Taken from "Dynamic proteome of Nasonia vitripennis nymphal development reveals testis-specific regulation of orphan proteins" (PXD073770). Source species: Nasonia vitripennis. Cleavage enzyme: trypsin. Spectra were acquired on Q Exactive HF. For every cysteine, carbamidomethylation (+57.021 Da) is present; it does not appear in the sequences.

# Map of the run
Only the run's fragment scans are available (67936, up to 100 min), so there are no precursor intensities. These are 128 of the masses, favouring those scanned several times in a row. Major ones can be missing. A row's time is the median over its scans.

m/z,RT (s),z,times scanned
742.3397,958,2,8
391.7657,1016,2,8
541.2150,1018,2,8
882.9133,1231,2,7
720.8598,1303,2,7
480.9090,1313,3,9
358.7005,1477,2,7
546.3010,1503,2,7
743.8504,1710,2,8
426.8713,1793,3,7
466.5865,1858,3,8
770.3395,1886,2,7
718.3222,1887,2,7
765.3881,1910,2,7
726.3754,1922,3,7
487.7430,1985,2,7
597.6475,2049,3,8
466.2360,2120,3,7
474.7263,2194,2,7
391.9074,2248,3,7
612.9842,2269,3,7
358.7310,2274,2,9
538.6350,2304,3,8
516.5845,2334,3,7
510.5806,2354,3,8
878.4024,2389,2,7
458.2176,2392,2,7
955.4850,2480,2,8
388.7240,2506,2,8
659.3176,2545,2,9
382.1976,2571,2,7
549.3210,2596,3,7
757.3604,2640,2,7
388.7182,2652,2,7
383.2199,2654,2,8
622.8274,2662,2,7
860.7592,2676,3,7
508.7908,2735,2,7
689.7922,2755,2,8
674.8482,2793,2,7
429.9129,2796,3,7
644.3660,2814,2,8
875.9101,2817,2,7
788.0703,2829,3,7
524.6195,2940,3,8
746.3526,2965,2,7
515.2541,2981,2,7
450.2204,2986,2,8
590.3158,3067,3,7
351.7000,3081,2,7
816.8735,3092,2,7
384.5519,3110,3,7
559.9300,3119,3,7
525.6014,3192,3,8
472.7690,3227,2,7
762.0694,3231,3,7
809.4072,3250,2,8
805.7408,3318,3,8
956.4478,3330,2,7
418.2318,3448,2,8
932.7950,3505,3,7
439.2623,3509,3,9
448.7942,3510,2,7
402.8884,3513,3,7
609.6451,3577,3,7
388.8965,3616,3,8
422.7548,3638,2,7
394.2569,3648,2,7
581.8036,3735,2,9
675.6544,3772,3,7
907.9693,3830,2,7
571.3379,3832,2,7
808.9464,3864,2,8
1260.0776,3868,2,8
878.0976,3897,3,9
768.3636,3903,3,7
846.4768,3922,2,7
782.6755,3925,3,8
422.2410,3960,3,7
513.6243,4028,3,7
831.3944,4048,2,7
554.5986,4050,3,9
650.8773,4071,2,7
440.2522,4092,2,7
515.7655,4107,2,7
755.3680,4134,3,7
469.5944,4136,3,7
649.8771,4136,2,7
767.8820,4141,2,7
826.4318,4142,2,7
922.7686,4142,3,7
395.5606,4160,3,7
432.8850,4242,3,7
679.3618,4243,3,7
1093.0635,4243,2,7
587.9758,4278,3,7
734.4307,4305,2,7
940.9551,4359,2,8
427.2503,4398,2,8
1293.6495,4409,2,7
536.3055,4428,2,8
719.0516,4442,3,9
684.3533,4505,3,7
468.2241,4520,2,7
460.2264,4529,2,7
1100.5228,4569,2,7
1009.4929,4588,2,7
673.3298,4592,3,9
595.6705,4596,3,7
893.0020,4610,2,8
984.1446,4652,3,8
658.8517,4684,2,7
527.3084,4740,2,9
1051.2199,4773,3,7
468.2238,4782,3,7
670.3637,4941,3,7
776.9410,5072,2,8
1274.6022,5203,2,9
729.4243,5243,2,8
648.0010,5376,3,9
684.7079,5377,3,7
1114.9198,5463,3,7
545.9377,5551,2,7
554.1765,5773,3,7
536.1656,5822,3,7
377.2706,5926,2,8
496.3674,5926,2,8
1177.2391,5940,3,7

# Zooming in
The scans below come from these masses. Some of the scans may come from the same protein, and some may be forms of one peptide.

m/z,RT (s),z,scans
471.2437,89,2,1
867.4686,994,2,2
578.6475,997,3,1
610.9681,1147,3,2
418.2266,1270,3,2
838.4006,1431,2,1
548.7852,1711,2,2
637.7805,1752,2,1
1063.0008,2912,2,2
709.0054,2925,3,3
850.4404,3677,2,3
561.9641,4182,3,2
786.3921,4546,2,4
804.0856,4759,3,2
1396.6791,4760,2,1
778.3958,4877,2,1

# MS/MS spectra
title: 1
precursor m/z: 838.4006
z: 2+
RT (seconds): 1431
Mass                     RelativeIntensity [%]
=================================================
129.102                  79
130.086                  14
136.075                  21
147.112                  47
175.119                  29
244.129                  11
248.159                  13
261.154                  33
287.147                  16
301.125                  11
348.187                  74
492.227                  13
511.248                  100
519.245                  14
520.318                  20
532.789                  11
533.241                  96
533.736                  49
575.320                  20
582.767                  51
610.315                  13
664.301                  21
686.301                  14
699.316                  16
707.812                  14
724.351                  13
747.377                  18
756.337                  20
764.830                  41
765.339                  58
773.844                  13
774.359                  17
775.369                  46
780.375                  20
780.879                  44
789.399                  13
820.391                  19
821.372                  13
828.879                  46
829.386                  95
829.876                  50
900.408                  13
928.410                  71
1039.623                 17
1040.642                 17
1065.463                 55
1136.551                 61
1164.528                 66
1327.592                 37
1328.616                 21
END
Rank 1: DRTQYTYHVYSNK at M+1
Confidence: very strong
From: Apolipophorins (100120378, A0A7M7G5E8)
Ions assigned:
- 129.102: y1-H2O
- 130.086: y1-NH3
- 136.075: Y immonium
- 147.112: y1
- 244.129: y2-NH3
- 261.154: y2
- 301.125: internal-YH
- 348.187: y3
- 511.248: y4
- 533.241: b8^2+
- 582.767: b9^2+
- 610.315: y5
- 664.301: b5
- 699.316: b11-NH3^2+
- 707.812: b11^2+
- 747.377: y6
- 756.337: b12-NH3^2+
- 764.830: b12^2+
- 765.339: b6
- 780.375: y12^2+
- 780.879: y12^2+ 13C
- 828.879: prec-H2O^2+
- 829.386: prec-NH3^2+
- 900.408: a7
- 928.410: b7
- 1065.463: b8
- 1164.528: b9
- 1327.592: b10

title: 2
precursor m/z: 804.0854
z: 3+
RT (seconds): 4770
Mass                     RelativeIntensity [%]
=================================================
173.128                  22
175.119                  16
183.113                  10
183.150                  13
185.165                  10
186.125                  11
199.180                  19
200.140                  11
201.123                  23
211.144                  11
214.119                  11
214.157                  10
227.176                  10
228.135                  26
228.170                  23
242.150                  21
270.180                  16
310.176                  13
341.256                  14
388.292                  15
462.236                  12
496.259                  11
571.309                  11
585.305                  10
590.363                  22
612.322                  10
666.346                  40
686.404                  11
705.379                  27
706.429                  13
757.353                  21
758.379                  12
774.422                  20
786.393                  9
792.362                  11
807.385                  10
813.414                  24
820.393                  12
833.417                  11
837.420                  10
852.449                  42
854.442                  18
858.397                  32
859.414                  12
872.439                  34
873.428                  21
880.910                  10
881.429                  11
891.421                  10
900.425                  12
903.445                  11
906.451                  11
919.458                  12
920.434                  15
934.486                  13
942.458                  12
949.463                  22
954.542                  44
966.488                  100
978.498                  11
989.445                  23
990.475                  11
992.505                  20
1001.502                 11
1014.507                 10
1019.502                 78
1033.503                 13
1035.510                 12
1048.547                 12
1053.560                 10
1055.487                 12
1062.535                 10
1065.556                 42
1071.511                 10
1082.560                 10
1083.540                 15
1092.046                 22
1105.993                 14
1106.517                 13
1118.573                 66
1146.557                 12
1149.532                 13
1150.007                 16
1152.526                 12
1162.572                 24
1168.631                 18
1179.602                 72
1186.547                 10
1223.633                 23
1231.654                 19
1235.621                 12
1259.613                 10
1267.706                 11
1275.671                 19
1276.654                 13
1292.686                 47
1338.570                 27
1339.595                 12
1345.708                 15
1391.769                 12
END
Rank 1: VKLDSVDDFVLNVNFDSDKLK
Confidence: very strong
From: Apolipophorins (100120378, A0A7M7G5E8)
Ions assigned:
- 186.125: internal-NV-CO
- 200.140: internal-LN-CO
- 211.144: b2-NH3
- 214.119: internal-NV
- 228.135: internal-LN
- 228.170: b2
- 341.256: b3
- 388.292: y3
- 705.379: y6
- 852.449: y7
- 872.439: b8
- 934.486: y16^2+
- 949.463: y8-NH3
- 966.488: y8
- 1001.502: b9-H2O
- 1019.502: b9
- 1035.510: y18^2+
- 1048.547: y9-NH3
- 1065.556: y9
- 1083.540: y19-NH3^2+
- 1092.046: y19^2+
- 1118.573: b10
- 1162.572: y10-NH3
- 1179.602: y10
- 1231.654: b11
- 1275.671: y11-NH3
- 1292.686: y11
- 1345.708: b12
- 1391.769: y12
Looks chimeric with: LSTDSFFFKGEYMTGDQFYK (3+, m/z 804.37): b2 201.123, y2 310.176, y4 585.305, y6 757.353, y7 858.397, y8 989.445, y11 1338.570

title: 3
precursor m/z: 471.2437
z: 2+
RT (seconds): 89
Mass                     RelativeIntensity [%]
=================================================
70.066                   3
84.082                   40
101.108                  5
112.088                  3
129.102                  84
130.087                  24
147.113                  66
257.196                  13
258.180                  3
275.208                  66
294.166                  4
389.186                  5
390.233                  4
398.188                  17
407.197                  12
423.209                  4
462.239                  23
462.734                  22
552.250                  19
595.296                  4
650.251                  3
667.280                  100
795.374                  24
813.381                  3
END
Rank 1: RHEEDKK
Confidence: very strong
From: Apolipophorins (100120378, A0A7M7G5E8)
Ions assigned:
- 84.082: K-NH3 immonium
- 101.108: K immonium
- 112.088: R-NH3 immonium
- 129.102: y1-H2O
- 130.087: y1-NH3
- 147.113: y1
- 257.196: y2-H2O
- 258.180: y2-NH3
- 275.208: y2
- 294.166: b2
- 389.186: b6-H2O^2+
- 390.233: y3
- 398.188: b6^2+
- 423.209: b3
- 462.239: prec-H2O^2+
- 462.734: prec-NH3^2+
- 552.250: b4
- 650.251: b5-NH3
- 667.280: b5
- 795.374: b6

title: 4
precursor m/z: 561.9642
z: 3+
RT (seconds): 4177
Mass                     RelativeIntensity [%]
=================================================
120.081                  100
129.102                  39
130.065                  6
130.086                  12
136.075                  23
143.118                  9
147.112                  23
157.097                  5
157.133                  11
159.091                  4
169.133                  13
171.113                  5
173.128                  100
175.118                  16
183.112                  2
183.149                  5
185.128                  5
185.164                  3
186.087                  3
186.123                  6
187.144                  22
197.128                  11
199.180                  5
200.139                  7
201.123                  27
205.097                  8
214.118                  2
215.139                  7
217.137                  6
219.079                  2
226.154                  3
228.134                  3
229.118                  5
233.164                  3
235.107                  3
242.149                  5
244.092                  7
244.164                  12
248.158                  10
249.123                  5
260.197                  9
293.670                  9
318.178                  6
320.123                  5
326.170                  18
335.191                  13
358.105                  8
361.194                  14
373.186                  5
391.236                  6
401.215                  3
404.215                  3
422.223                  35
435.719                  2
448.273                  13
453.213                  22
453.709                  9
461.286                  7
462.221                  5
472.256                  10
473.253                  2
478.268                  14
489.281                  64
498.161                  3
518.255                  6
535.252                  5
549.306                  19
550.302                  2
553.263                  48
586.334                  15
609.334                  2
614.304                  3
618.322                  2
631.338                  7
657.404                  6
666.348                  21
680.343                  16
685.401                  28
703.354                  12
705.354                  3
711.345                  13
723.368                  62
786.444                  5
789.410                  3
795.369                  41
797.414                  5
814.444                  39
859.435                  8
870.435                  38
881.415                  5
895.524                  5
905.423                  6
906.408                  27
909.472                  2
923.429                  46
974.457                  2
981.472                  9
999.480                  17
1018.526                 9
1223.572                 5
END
Rank 1: KFNVPVEFGLMSSTK
Confidence: very strong
From: Apolipophorins (100120378, A0A7M7G5E8)
Ions assigned:
- 120.081: F immonium
- 129.102: y1-H2O
- 130.086: y1-NH3
- 143.118: internal-GL-CO
- 147.112: y1
- 169.133: internal-VP-CO
- 171.113: internal-GL
- 186.123: internal-NV-CO
- 197.128: internal-VP
- 201.123: internal-VE-CO
- 205.097: internal-FG
- 214.118: internal-NV
- 219.079: internal-MS
- 229.118: internal-VE
- 248.158: y2
- 293.670: b5^2+
- 318.178: internal-FGL
- 326.170: internal-PVE
- 335.191: y3
- 373.186: b3-NH3
- 404.215: y4-H2O
- 422.223: y4
- 435.719: y8^2+
- 461.286: a4
- 472.256: b4-NH3
- 489.281: b4
- 535.252: y5-H2O
- 553.263: y5
- 586.334: b5
- 657.404: a6
- 666.348: y6
- 685.401: b6
- 705.354: y7-H2O
- 723.368: y7
- 786.444: a7
- 797.414: b7-NH3
- 814.444: b7
- 870.435: y8
- 981.472: y9-H2O
- 999.480: y9
- 1018.526: b9

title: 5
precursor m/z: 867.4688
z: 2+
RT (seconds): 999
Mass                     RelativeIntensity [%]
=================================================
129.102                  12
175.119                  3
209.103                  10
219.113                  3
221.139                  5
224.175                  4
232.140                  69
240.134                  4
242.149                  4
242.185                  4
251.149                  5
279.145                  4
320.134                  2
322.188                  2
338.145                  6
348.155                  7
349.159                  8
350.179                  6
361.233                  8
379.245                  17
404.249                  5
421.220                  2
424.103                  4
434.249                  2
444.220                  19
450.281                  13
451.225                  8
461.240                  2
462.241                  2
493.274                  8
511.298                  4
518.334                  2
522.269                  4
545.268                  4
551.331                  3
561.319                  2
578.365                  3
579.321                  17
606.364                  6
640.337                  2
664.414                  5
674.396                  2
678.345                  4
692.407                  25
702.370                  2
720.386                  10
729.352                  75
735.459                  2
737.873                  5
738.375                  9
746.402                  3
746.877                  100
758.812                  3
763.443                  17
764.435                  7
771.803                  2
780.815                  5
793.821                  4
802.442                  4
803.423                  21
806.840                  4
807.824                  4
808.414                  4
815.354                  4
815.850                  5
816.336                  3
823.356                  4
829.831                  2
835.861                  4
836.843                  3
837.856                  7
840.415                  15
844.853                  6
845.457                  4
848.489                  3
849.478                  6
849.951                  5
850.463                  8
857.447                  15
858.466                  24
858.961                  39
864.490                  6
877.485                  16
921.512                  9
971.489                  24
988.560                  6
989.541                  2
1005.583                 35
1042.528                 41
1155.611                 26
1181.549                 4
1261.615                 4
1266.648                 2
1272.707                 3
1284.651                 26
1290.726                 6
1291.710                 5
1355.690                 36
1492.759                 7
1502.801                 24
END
Rank 1: KIHAEIANKPSTPDGR
Confidence: very strong
From: Apolipophorins (100120378, A0A7M7G5E8)
Ions assigned:
- 175.119: y1
- 209.103: internal-HA
- 224.175: b2-H2O
- 232.140: y2
- 242.185: b2
- 251.149: internal-IH
- 320.134: internal-HAE-H2O
- 322.188: internal-IHA
- 338.145: internal-HAE
- 361.233: b3-H2O
- 379.245: b3
- 444.220: y4
- 450.281: b4
- 545.268: y5
- 551.331: a5
- 561.319: b5-H2O
- 579.321: b5
- 664.414: a6
- 674.396: b6-H2O
- 678.345: y13^2+
- 692.407: b6
- 729.352: y7
- 737.873: y14-H2O^2+
- 746.877: y14^2+
- 763.443: b7
- 803.423: y15^2+
- 840.415: y8-NH3
- 857.447: y8
- 858.466: prec-H2O^2+
- 858.961: prec-NH3^2+
- 877.485: b8
- 971.489: y9
- 988.560: b9-NH3
- 1005.583: b9
- 1042.528: y10
- 1155.611: y11
- 1266.648: y12-H2O
- 1272.707: b12-H2O
- 1284.651: y12
- 1290.726: b12
- 1355.690: y13
- 1492.759: y14
- 1502.801: b14

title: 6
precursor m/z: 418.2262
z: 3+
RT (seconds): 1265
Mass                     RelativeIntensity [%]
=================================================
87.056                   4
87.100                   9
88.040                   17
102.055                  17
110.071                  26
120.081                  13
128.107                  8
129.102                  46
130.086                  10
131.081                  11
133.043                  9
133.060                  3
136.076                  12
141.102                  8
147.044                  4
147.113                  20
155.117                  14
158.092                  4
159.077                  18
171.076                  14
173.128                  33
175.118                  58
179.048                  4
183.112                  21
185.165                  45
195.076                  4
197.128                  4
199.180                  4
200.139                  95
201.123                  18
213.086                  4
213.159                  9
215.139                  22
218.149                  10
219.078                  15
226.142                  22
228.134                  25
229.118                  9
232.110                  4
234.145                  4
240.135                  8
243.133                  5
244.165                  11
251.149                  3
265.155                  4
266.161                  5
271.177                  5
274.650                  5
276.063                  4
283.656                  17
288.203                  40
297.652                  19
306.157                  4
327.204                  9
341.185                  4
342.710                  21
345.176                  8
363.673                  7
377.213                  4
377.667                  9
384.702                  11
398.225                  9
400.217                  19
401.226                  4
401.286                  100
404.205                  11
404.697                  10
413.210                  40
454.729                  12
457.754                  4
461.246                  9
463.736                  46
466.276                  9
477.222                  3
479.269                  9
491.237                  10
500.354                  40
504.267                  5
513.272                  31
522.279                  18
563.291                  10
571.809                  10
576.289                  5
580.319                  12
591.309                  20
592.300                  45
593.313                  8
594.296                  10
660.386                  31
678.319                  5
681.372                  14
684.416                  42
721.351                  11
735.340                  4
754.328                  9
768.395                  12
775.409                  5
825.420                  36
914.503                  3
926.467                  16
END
Rank 1: NLVTGSTNYKR
Confidence: very strong
From: Apolipophorins (100120378, A0A7M7G5E8)
Ions assigned:
- 87.056: a1
- 136.076: Y immonium
- 158.092: y1-NH3
- 175.118: y1
- 200.139: a2
- 228.134: b2
- 327.204: b3
- 341.185: y5^2+
- 345.176: internal-VTGS
- 384.702: y6^2+
- 404.205: y7-H2O^2+
- 404.697: y7-NH3^2+
- 413.210: y7^2+
- 454.729: y8-H2O^2+
- 463.736: y8^2+
- 466.276: y3
- 504.267: y9-H2O^2+
- 513.272: y9^2+
- 563.291: y4-NH3
- 580.319: y4
- 681.372: y5
- 768.395: y6
- 825.420: y7
- 926.467: y8

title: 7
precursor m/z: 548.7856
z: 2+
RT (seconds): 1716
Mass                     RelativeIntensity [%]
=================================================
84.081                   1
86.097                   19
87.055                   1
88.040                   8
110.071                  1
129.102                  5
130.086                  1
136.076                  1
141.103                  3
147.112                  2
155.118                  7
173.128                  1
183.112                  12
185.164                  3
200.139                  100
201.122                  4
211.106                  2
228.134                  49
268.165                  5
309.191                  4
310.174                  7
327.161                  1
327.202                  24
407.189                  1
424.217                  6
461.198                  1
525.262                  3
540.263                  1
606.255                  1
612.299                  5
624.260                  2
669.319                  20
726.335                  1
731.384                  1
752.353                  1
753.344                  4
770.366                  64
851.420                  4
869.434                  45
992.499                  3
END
Against scan 6, this peptide measures about 156.10 Da lighter. Recurring here: that scan's b2 and b3. Shifted by that mass: that scan's y3 to 310.174 (y2 here), y4 to 424.217 (y3 here), y5 to 525.262 (y4 here), y6 to 612.299 (y5 here), y7 to 669.319 (y6 here).
Rank 1: NLVTGSTNYK
Confidence: very strong
From: Apolipophorins (100120378, A0A7M7G5E8)
Ions assigned:
- 84.081: K-NH3 immonium
- 86.097: L/I immonium
- 87.055: a1
- 129.102: y1-H2O
- 130.086: y1-NH3
- 136.076: Y immonium
- 147.112: y1
- 173.128: internal-VT-CO
- 183.112: internal-VT-H2O
- 200.139: a2
- 201.122: internal-VT
- 211.106: b2-NH3
- 228.134: b2
- 309.191: b3-H2O
- 310.174: y2
- 327.202: b3
- 407.189: y3-NH3
- 424.217: y3
- 525.262: y4
- 612.299: y5
- 669.319: y6
- 752.353: y7-H2O
- 753.344: y7-NH3
- 770.366: y7
- 851.420: y8-H2O
- 869.434: y8

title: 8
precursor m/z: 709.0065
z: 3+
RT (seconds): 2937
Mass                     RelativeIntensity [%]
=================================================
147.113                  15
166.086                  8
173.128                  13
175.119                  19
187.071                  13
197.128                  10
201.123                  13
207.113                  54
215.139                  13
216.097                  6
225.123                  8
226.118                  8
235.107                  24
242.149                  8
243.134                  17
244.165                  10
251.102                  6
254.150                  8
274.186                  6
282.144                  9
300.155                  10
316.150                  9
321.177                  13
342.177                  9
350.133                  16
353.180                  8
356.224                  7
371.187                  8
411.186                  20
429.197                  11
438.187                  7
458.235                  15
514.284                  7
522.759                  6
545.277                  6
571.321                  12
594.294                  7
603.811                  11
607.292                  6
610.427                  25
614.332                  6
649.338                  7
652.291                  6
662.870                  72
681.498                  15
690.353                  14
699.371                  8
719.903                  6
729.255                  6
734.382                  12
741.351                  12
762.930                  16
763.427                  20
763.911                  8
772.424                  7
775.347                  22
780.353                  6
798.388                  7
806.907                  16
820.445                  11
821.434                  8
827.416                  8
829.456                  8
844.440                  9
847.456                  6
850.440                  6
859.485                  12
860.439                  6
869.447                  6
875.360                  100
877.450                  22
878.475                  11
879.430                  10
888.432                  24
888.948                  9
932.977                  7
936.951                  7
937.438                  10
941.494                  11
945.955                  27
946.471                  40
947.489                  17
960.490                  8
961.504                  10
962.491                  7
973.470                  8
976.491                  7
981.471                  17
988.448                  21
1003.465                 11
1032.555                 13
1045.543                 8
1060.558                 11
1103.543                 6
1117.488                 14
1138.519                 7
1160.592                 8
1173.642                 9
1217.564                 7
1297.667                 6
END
Rank 1: YADYSLDHQANLYLHSSK
Confidence: very strong
From: Apolipophorins (100120378, A0A7M7G5E8)
Ions assigned:
- 147.113: y1
- 207.113: a2
- 235.107: b2
- 316.150: internal-SLD
- 321.177: y3
- 350.133: b3
- 458.235: y4
- 571.321: y5
- 649.338: y11^2+
- 734.382: y6
- 798.388: y14-NH3^2+
- 806.907: y14^2+
- 829.456: y7-H2O
- 847.456: y7
- 879.430: y15-H2O^2+
- 888.432: y15^2+
- 936.951: y16-H2O^2+
- 937.438: b16-H2O^2+
- 945.955: y16^2+
- 961.504: y8
- 981.471: y17^2+
- 1032.555: y9
- 1160.592: y10
- 1297.667: y11

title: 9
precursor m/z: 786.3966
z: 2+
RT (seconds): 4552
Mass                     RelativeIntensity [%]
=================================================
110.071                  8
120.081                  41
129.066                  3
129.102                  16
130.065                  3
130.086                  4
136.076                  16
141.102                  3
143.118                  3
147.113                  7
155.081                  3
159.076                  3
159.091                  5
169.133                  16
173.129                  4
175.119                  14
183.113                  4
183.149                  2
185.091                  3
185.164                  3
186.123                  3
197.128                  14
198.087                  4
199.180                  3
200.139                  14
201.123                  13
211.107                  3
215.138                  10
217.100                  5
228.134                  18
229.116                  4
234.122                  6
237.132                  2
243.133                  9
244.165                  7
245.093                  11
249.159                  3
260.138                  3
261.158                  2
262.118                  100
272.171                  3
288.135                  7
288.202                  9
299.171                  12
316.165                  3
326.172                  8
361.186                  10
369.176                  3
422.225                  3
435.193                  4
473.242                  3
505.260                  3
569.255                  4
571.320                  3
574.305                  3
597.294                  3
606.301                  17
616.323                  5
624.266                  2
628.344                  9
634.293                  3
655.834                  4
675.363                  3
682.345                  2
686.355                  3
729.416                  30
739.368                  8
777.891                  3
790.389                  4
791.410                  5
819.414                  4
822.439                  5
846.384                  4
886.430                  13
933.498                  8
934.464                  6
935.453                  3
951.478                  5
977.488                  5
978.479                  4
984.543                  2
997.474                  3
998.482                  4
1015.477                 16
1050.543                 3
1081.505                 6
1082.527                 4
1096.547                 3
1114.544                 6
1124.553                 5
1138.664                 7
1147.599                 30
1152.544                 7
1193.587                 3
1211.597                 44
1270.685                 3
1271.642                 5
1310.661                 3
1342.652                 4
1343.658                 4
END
Rank 1: FNVPVEFGLM(+15.99)SSTK
Confidence: strong
From: Apolipophorins (100120378, A0A7M7G5E8)
Ions assigned:
- 120.081: F immonium
- 129.102: y1-H2O
- 130.086: y1-NH3
- 147.113: y1
- 169.133: internal-VP-CO
- 197.128: internal-VP
- 201.123: internal-VE-CO
- 211.107: internal-VE-H2O
- 229.116: internal-VE
- 234.122: a2
- 245.093: b2-NH3
- 262.118: b2
- 326.172: internal-PVE
- 361.186: b3
- 422.225: y4
- 435.193: internal-LM(+15.99)SS
- 473.242: internal-PVEF
- 505.260: y5-CH4SO
- 569.255: y5
- 574.305: y11-CH4SO^2+
- 597.294: y11-H2O^2+
- 606.301: y11^2+
- 655.834: y12^2+
- 675.363: y7-CH4SO
- 682.345: y6
- 686.355: b6
- 739.368: y7
- 822.439: y8-CH4SO
- 886.430: y8
- 951.478: y9-CH4SO
- 997.474: y9-H2O
- 998.482: y9-H2O 13C
- 1015.477: y9
- 1050.543: y10-CH4SO
- 1096.547: y10-H2O
- 1114.544: y10
- 1147.599: y11-CH4SO
- 1193.587: y11-H2O
- 1211.597: y11
- 1310.661: y12

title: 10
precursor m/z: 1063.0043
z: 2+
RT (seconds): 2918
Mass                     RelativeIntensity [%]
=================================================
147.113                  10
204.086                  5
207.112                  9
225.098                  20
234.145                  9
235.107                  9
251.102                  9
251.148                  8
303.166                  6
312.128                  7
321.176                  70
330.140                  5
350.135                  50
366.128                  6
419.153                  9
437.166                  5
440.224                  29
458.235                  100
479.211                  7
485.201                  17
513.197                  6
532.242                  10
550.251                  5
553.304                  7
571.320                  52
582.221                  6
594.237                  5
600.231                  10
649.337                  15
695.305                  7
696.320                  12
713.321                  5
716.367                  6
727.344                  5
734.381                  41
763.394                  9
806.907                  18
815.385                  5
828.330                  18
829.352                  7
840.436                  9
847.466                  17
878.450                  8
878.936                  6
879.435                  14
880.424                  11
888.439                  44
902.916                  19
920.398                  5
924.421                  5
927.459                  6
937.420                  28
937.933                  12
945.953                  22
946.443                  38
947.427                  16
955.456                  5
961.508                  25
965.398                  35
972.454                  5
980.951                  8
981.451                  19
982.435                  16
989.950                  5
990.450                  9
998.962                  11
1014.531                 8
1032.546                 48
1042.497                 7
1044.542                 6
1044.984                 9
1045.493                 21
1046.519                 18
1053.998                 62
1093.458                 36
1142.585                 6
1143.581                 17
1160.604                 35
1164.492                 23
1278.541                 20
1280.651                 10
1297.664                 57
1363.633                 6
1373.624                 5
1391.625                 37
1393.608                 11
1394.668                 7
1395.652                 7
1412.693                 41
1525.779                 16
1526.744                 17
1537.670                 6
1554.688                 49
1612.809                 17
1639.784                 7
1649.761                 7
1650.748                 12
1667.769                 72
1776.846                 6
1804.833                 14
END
Same neutral mass as scan 8, at another charge and at about the same time. Shared peaks include scan 8's y8, y9, y10, y11, y11^2+, y14^2+, y15^2+ and y16^2+.
Rank 1: YADYSLDHQANLYLHSSK
Confidence: very strong
From: Apolipophorins (100120378, A0A7M7G5E8)
Ions assigned:
- 147.113: y1
- 207.112: a2
- 225.098: internal-HS
- 234.145: y2
- 235.107: b2
- 251.102: internal-YS
- 303.166: y3-H2O
- 312.128: internal-HSS
- 321.176: y3
- 350.135: b3
- 366.128: internal-DYS
- 437.166: internal-ADYS
- 440.224: y4-H2O
- 458.235: y4
- 479.211: internal-DYSL
- 485.201: a4
- 513.197: b4
- 553.304: y5-H2O
- 571.320: y5
- 582.221: b5-H2O
- 600.231: b5
- 649.337: y11^2+
- 695.305: b6-H2O
- 696.320: b12^2+
- 713.321: b6
- 716.367: y6-H2O
- 734.381: y6
- 763.394: y13^2+
- 806.907: y14^2+
- 847.466: y7
- 879.435: y15-H2O^2+
- 888.439: y15^2+
- 902.916: b15^2+
- 937.420: b16-H2O^2+
- 945.953: y16^2+
- 946.443: b16^2+
- 961.508: y8
- 965.398: b8
- 980.951: b17-H2O^2+
- 981.451: b17-H2O^2+ 13C
- 989.950: b17^2+
- 990.450: b17^2+ 13C
- 1014.531: y9-H2O
- 1032.546: y9
- 1053.998: prec-H2O^2+
- 1093.458: b9
- 1142.585: y10-H2O
- 1143.581: y10-NH3
- 1160.604: y10
- 1164.492: b10
- 1278.541: b11
- 1280.651: y11-NH3
- 1297.664: y11
- 1363.633: a12
- 1373.624: b12-H2O
- 1391.625: b12
- 1394.668: y12-H2O
- 1395.652: y12-NH3
- 1412.693: y12
- 1525.779: y13
- 1537.670: b13-NH3
- 1554.688: b13
- 1612.809: y14
- 1639.784: a14
- 1649.761: b14-H2O
- 1650.748: b14-NH3
- 1667.769: b14
- 1804.833: b15

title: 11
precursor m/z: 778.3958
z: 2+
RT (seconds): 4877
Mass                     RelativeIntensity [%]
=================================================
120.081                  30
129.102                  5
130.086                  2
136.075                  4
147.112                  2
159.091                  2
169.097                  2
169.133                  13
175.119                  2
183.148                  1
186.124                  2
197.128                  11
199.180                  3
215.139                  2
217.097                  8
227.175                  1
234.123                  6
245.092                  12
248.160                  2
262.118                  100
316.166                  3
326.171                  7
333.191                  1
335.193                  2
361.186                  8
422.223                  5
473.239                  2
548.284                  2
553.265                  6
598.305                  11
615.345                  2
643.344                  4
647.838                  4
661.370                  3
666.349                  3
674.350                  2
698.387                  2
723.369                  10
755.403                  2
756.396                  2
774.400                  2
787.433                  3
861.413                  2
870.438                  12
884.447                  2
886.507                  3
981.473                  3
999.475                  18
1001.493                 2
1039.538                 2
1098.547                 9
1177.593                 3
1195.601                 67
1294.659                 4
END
Against scan 9, this peptide measures about 16.00 Da lighter. Shared peaks include that scan's b2, b3, y1 and y4. Shifted by that mass: that scan's y5 to 553.265, y6 to 666.349, y7 to 723.369, y8 to 870.438, y9 to 999.475.
Rank 1: FNVPVEFGLMSSTK
Confidence: very strong
From: Apolipophorins (100120378, A0A7M7G5E8)
Ions assigned:
- 120.081: F immonium
- 129.102: y1-H2O
- 130.086: y1-NH3
- 147.112: y1
- 169.133: internal-VP-CO
- 197.128: internal-VP
- 234.123: a2
- 245.092: b2-NH3
- 248.160: y2
- 262.118: b2
- 326.171: internal-PVE
- 333.191: a3
- 335.193: y3
- 361.186: b3
- 422.223: y4
- 473.239: internal-PVEF
- 553.265: y5
- 598.305: y11^2+
- 643.344: internal-PVEFGL
- 647.838: y12^2+
- 666.349: y6
- 723.369: y7
- 870.438: y8
- 981.473: y9-H2O
- 999.475: y9
- 1098.547: y10
- 1177.593: y11-H2O
- 1195.601: y11
- 1294.659: y12

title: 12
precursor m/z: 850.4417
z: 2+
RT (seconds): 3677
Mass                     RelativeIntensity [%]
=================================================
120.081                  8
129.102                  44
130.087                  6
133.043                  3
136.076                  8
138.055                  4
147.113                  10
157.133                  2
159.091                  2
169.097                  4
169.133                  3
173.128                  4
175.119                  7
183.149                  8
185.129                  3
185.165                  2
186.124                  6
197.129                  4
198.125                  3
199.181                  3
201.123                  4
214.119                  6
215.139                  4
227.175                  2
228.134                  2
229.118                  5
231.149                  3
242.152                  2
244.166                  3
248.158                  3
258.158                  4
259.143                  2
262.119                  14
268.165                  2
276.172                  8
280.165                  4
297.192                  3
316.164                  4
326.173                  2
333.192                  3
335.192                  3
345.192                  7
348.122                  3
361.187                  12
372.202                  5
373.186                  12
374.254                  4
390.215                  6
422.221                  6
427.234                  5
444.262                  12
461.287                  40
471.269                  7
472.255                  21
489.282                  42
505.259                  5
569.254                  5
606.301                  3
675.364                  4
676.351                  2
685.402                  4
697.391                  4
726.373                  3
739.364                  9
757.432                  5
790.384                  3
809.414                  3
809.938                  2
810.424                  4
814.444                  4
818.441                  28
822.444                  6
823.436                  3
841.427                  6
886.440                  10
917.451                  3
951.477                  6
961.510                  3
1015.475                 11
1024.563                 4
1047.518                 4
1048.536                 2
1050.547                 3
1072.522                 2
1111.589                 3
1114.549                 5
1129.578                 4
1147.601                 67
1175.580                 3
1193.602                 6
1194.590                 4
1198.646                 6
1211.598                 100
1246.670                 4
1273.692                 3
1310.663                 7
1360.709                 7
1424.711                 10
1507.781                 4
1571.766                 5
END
Against scan 4, this peptide measures about 16.00 Da heavier. Recurring here: scan 4's b4, b6, b7, y1, y2, y3 and y4. Shifted by that mass: scan 4's y5 to 569.254, y7 to 739.364, y8 to 886.440, y9 to 1015.475.
Rank 1: KFNVPVEFGLM(+15.99)SSTK
Confidence: very strong
From: Apolipophorins (100120378, A0A7M7G5E8)
Ions assigned:
- 120.081: F immonium
- 129.102: y1-H2O
- 130.087: y1-NH3
- 147.113: y1
- 169.133: internal-VP-CO
- 186.124: internal-NV-CO
- 197.129: internal-VP
- 201.123: internal-VE-CO
- 214.119: internal-NV
- 229.118: internal-VE
- 248.158: y2
- 258.158: b2-H2O
- 259.143: b2-NH3
- 262.119: internal-FN
- 276.172: b2
- 326.173: internal-PVE
- 335.192: y3
- 361.187: internal-FNV
- 372.202: b3-H2O
- 373.186: b3-NH3
- 390.215: b3
- 422.221: y4
- 461.287: a4
- 471.269: b4-H2O
- 472.255: b4-NH3
- 489.282: b4
- 505.259: y5-CH4SO
- 569.254: y5
- 606.301: y11^2+
- 675.364: y7-CH4SO
- 685.402: b6
- 739.364: y7
- 814.444: b7
- 818.441: prec-CH4SO^2+
- 841.427: prec-H2O^2+
- 886.440: y8
- 951.477: y9-CH4SO
- 961.510: b8
- 1015.475: y9
- 1050.547: y10-CH4SO
- 1114.549: y10
- 1147.601: y11-CH4SO
- 1211.598: y11
- 1246.670: y12-CH4SO
- 1310.663: y12
- 1360.709: y13-CH4SO
- 1424.711: y13
- 1507.781: y14-CH4SO
- 1571.766: y14

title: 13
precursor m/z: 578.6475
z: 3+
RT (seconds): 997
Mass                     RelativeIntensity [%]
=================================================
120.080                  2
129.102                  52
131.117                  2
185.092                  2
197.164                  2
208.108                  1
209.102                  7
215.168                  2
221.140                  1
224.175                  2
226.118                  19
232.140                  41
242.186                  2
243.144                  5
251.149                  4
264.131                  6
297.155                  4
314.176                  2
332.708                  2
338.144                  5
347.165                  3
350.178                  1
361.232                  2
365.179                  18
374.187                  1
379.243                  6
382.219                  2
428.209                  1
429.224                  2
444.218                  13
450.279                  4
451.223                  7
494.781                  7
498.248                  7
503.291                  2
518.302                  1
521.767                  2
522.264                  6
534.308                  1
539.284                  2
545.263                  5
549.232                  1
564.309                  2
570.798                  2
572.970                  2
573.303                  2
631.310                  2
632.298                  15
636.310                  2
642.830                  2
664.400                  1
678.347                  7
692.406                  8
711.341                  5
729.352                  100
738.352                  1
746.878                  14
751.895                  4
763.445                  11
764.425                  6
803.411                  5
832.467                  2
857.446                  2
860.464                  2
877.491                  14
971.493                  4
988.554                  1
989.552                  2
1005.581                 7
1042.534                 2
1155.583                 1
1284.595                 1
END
Same neutral mass as scan 5, in a different charge state and at about the same time. Recurring here: that scan's y5, y7, y8, y9, y10, y13^2+, y14^2+ and y15^2+.
Rank 1: KIHAEIANKPSTPDGR
Confidence: very strong
From: Apolipophorins (100120378, A0A7M7G5E8)
Ions assigned:
- 185.092: internal-PS
- 209.102: internal-HA
- 224.175: b2-H2O
- 232.140: y2
- 242.186: b2
- 243.144: internal-NK
- 251.149: internal-IH
- 264.131: y5-H2O^2+
- 338.144: internal-HAE
- 347.165: y3
- 361.232: b3-H2O
- 365.179: y7^2+
- 379.243: b3
- 429.224: y8^2+
- 444.218: y4
- 450.279: b4
- 494.781: b9-NH3^2+
- 503.291: b9^2+
- 521.767: y10^2+
- 545.263: y5
- 572.970: prec-NH3^3+
- 573.303: prec-NH3^3+ 13C
- 632.298: y6
- 642.830: y12^2+
- 678.347: y13^2+
- 692.406: b6
- 711.341: y7-H2O
- 729.352: y7
- 746.878: y14^2+
- 751.895: b14^2+
- 763.445: b7
- 803.411: y15^2+
- 857.446: y8
- 860.464: b8-NH3
- 877.491: b8
- 971.493: y9
- 988.554: b9-NH3
- 1005.581: b9
- 1042.534: y10

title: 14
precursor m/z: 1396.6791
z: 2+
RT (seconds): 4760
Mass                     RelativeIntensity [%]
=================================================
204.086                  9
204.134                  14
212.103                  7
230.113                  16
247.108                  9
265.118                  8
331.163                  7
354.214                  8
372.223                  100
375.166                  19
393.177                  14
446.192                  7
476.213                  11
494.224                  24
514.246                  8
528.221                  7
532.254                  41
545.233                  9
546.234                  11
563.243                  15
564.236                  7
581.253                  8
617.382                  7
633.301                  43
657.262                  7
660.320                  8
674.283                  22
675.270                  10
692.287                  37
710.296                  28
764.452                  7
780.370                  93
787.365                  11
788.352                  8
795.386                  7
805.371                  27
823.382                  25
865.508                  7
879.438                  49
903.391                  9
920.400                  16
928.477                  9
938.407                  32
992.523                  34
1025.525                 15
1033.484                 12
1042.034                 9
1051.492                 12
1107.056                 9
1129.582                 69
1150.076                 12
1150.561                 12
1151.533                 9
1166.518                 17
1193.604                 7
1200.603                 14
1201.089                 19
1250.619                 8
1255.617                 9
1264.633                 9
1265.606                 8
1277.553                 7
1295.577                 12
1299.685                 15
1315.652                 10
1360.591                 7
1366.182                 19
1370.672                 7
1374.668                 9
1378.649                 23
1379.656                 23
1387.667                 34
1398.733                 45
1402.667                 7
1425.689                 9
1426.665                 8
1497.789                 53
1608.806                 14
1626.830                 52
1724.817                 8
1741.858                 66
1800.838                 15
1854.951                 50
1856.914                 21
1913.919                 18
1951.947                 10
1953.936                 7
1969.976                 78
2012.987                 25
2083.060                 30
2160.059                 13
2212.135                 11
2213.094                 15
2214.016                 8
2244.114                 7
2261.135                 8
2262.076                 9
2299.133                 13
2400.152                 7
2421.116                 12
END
Rank 1: YTQTSEIDLDETPGIHLVFTCPAGK
Confidence: very strong
From: Apolipophorins (100120378, A0A7M7G5E8)
Ions assigned:
- 204.134: y2
- 212.103: internal-TQ-H2O
- 230.113: internal-TQ
- 247.108: b2-H2O
- 265.118: b2
- 331.163: internal-TQT
- 354.214: y4-H2O
- 372.223: y4
- 375.166: b3-H2O
- 393.177: b3
- 476.213: b4-H2O
- 494.224: b4
- 532.254: y5
- 563.243: b5-H2O
- 564.236: b5-NH3
- 581.253: b5
- 633.301: y6
- 692.287: b6-H2O
- 710.296: b6
- 780.370: y7
- 795.386: a7
- 805.371: b7-H2O
- 823.382: b7
- 879.438: y8
- 920.400: b8-H2O
- 938.407: b8
- 992.523: y9
- 1033.484: b9-H2O
- 1042.034: y19^2+
- 1051.492: b9
- 1129.582: y10
- 1150.076: y21^2+
- 1166.518: b10
- 1200.603: y22^2+
- 1255.617: y23-H2O^2+
- 1264.633: y23^2+
- 1277.553: b11-H2O
- 1295.577: b11
- 1299.685: y12
- 1387.667: prec-H2O^2+
- 1497.789: y14
- 1608.806: y15-H2O
- 1626.830: y15
- 1724.817: y16-NH3
- 1741.858: y16
- 1800.838: b16
- 1854.951: y17
- 1913.919: b17
- 1951.947: y18-H2O
- 1969.976: y18
- 2012.987: b18
- 2083.060: y19
- 2160.059: b19
- 2261.135: b20
- 2299.133: y21
- 2400.152: y22
- 2421.116: b21

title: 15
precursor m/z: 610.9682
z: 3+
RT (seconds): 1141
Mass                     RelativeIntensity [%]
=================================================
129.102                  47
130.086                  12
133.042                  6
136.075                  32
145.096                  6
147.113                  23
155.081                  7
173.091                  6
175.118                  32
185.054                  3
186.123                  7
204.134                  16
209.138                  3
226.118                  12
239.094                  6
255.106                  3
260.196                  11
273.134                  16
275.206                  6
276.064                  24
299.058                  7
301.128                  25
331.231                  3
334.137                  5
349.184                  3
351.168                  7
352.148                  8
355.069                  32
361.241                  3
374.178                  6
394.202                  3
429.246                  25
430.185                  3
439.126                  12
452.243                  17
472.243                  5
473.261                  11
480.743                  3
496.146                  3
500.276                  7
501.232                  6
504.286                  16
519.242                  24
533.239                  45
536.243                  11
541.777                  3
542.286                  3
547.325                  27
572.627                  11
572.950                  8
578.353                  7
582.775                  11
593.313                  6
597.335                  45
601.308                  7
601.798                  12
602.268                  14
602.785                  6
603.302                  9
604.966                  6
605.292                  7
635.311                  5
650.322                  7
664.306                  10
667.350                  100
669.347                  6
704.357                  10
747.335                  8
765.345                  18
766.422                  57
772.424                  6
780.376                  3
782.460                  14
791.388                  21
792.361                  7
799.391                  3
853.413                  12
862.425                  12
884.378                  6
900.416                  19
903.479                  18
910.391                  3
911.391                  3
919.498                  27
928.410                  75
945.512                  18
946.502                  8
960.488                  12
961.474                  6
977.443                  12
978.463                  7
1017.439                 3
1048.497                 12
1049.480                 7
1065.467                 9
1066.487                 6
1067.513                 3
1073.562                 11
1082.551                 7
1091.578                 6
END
Rank 1: DRTQYTYHVYSNKR
Confidence: very strong
From: Apolipophorins (100120378, A0A7M7G5E8)
Ions assigned:
- 136.075: Y immonium
- 175.118: y1
- 255.106: b2-NH3
- 374.178: b6-H2O^2+
- 452.243: y7^2+
- 501.232: b4
- 504.286: y4
- 533.239: b8^2+
- 572.627: y13^3+
- 582.775: b9^2+
- 604.966: prec-H2O^3+
- 605.292: prec-NH3^3+
- 650.322: y5-NH3
- 664.306: b5
- 667.350: y5
- 747.335: b6-H2O
- 765.345: b6
- 766.422: y6
- 780.376: y12^2+
- 900.416: a7
- 903.479: y7
- 910.391: b7-H2O
- 911.391: b7-NH3
- 928.410: b7
- 1065.467: b8

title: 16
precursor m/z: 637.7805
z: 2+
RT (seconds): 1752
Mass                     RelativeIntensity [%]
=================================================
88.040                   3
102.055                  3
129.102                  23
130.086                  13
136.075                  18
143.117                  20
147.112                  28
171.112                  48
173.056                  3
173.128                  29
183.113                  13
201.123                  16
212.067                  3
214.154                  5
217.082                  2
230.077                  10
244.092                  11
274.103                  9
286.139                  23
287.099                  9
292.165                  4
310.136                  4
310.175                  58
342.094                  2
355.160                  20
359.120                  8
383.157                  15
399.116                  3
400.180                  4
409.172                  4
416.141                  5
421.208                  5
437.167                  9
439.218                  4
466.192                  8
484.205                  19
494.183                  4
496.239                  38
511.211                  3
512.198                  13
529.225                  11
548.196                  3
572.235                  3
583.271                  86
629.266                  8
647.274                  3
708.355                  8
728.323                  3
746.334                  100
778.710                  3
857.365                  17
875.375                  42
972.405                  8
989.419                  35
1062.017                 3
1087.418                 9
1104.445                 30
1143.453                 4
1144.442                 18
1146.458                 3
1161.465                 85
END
Rank 1: LGDNEYSGEYK
Confidence: very strong
From: Apolipophorins (100120378, A0A7M7G5E8)
Ions assigned:
- 88.040: D immonium
- 102.055: E immonium
- 129.102: y1-H2O
- 130.086: y1-NH3
- 136.075: Y immonium
- 143.117: a2
- 147.112: y1
- 171.112: b2
- 173.056: internal-GD
- 230.077: internal-DN
- 244.092: internal-NE
- 274.103: internal-SGE
- 286.139: b3
- 287.099: internal-GDN
- 292.165: y2-H2O
- 310.175: y2
- 359.120: internal-DNE
- 383.157: b4-NH3
- 400.180: b4
- 416.141: internal-GDNE
- 421.208: y3-H2O
- 437.167: internal-EYSG
- 439.218: y3
- 494.183: internal-NEYS
- 496.239: y4
- 511.211: b5-H2O
- 512.198: b5-NH3
- 529.225: b5
- 572.235: y10-H2O^2+
- 583.271: y5
- 629.266: prec-NH3^2+
- 728.323: y6-H2O
- 746.334: y6
- 857.365: y7-H2O
- 875.375: y7
- 989.419: y8
- 1087.418: y9-NH3
- 1104.445: y9
- 1143.453: y10-H2O
- 1144.442: y10-NH3
- 1161.465: y10

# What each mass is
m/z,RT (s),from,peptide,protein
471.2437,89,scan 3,RHEEDKK,Apolipophorins (A0A7M7G5E8)
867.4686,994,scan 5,KIHAEIANKPSTPDGR,Apolipophorins (A0A7M7G5E8)
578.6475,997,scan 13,KIHAEIANKPSTPDGR,Apolipophorins (A0A7M7G5E8)
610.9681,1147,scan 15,DRTQYTYHVYSNKR,Apolipophorins (A0A7M7G5E8)
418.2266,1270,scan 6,NLVTGSTNYKR,Apolipophorins (A0A7M7G5E8)
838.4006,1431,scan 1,DRTQYTYHVYSNK at M+1,Apolipophorins (A0A7M7G5E8)
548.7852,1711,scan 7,NLVTGSTNYK,Apolipophorins (A0A7M7G5E8)
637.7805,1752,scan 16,LGDNEYSGEYK,Apolipophorins (A0A7M7G5E8)
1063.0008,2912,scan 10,YADYSLDHQANLYLHSSK,Apolipophorins (A0A7M7G5E8)
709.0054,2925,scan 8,YADYSLDHQANLYLHSSK,Apolipophorins (A0A7M7G5E8)
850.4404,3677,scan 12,KFNVPVEFGLM(+15.99)SSTK,Apolipophorins (A0A7M7G5E8)
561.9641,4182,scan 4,KFNVPVEFGLMSSTK,Apolipophorins (A0A7M7G5E8)
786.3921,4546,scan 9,FNVPVEFGLM(+15.99)SSTK,Apolipophorins (A0A7M7G5E8)
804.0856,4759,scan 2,VKLDSVDDFVLNVNFDSDKLK,Apolipophorins (A0A7M7G5E8)
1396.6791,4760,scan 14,YTQTSEIDLDETPGIHLVFTCPAGK,Apolipophorins (A0A7M7G5E8)
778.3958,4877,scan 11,FNVPVEFGLMSSTK,Apolipophorins (A0A7M7G5E8)

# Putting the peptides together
- Scans 1, 2, 3, 4, 5, 6, 7, 8, 9, 10, 11, 12, 13, 14, 15 and 16: 12 peptides of Apolipophorins (100120378, A0A7M7G5E8). These scans cover residues 1873-1897, 1907-1917, 1931-1951, 1954-1969, 1981-1997 and 2100-2146 of its 3385 residues.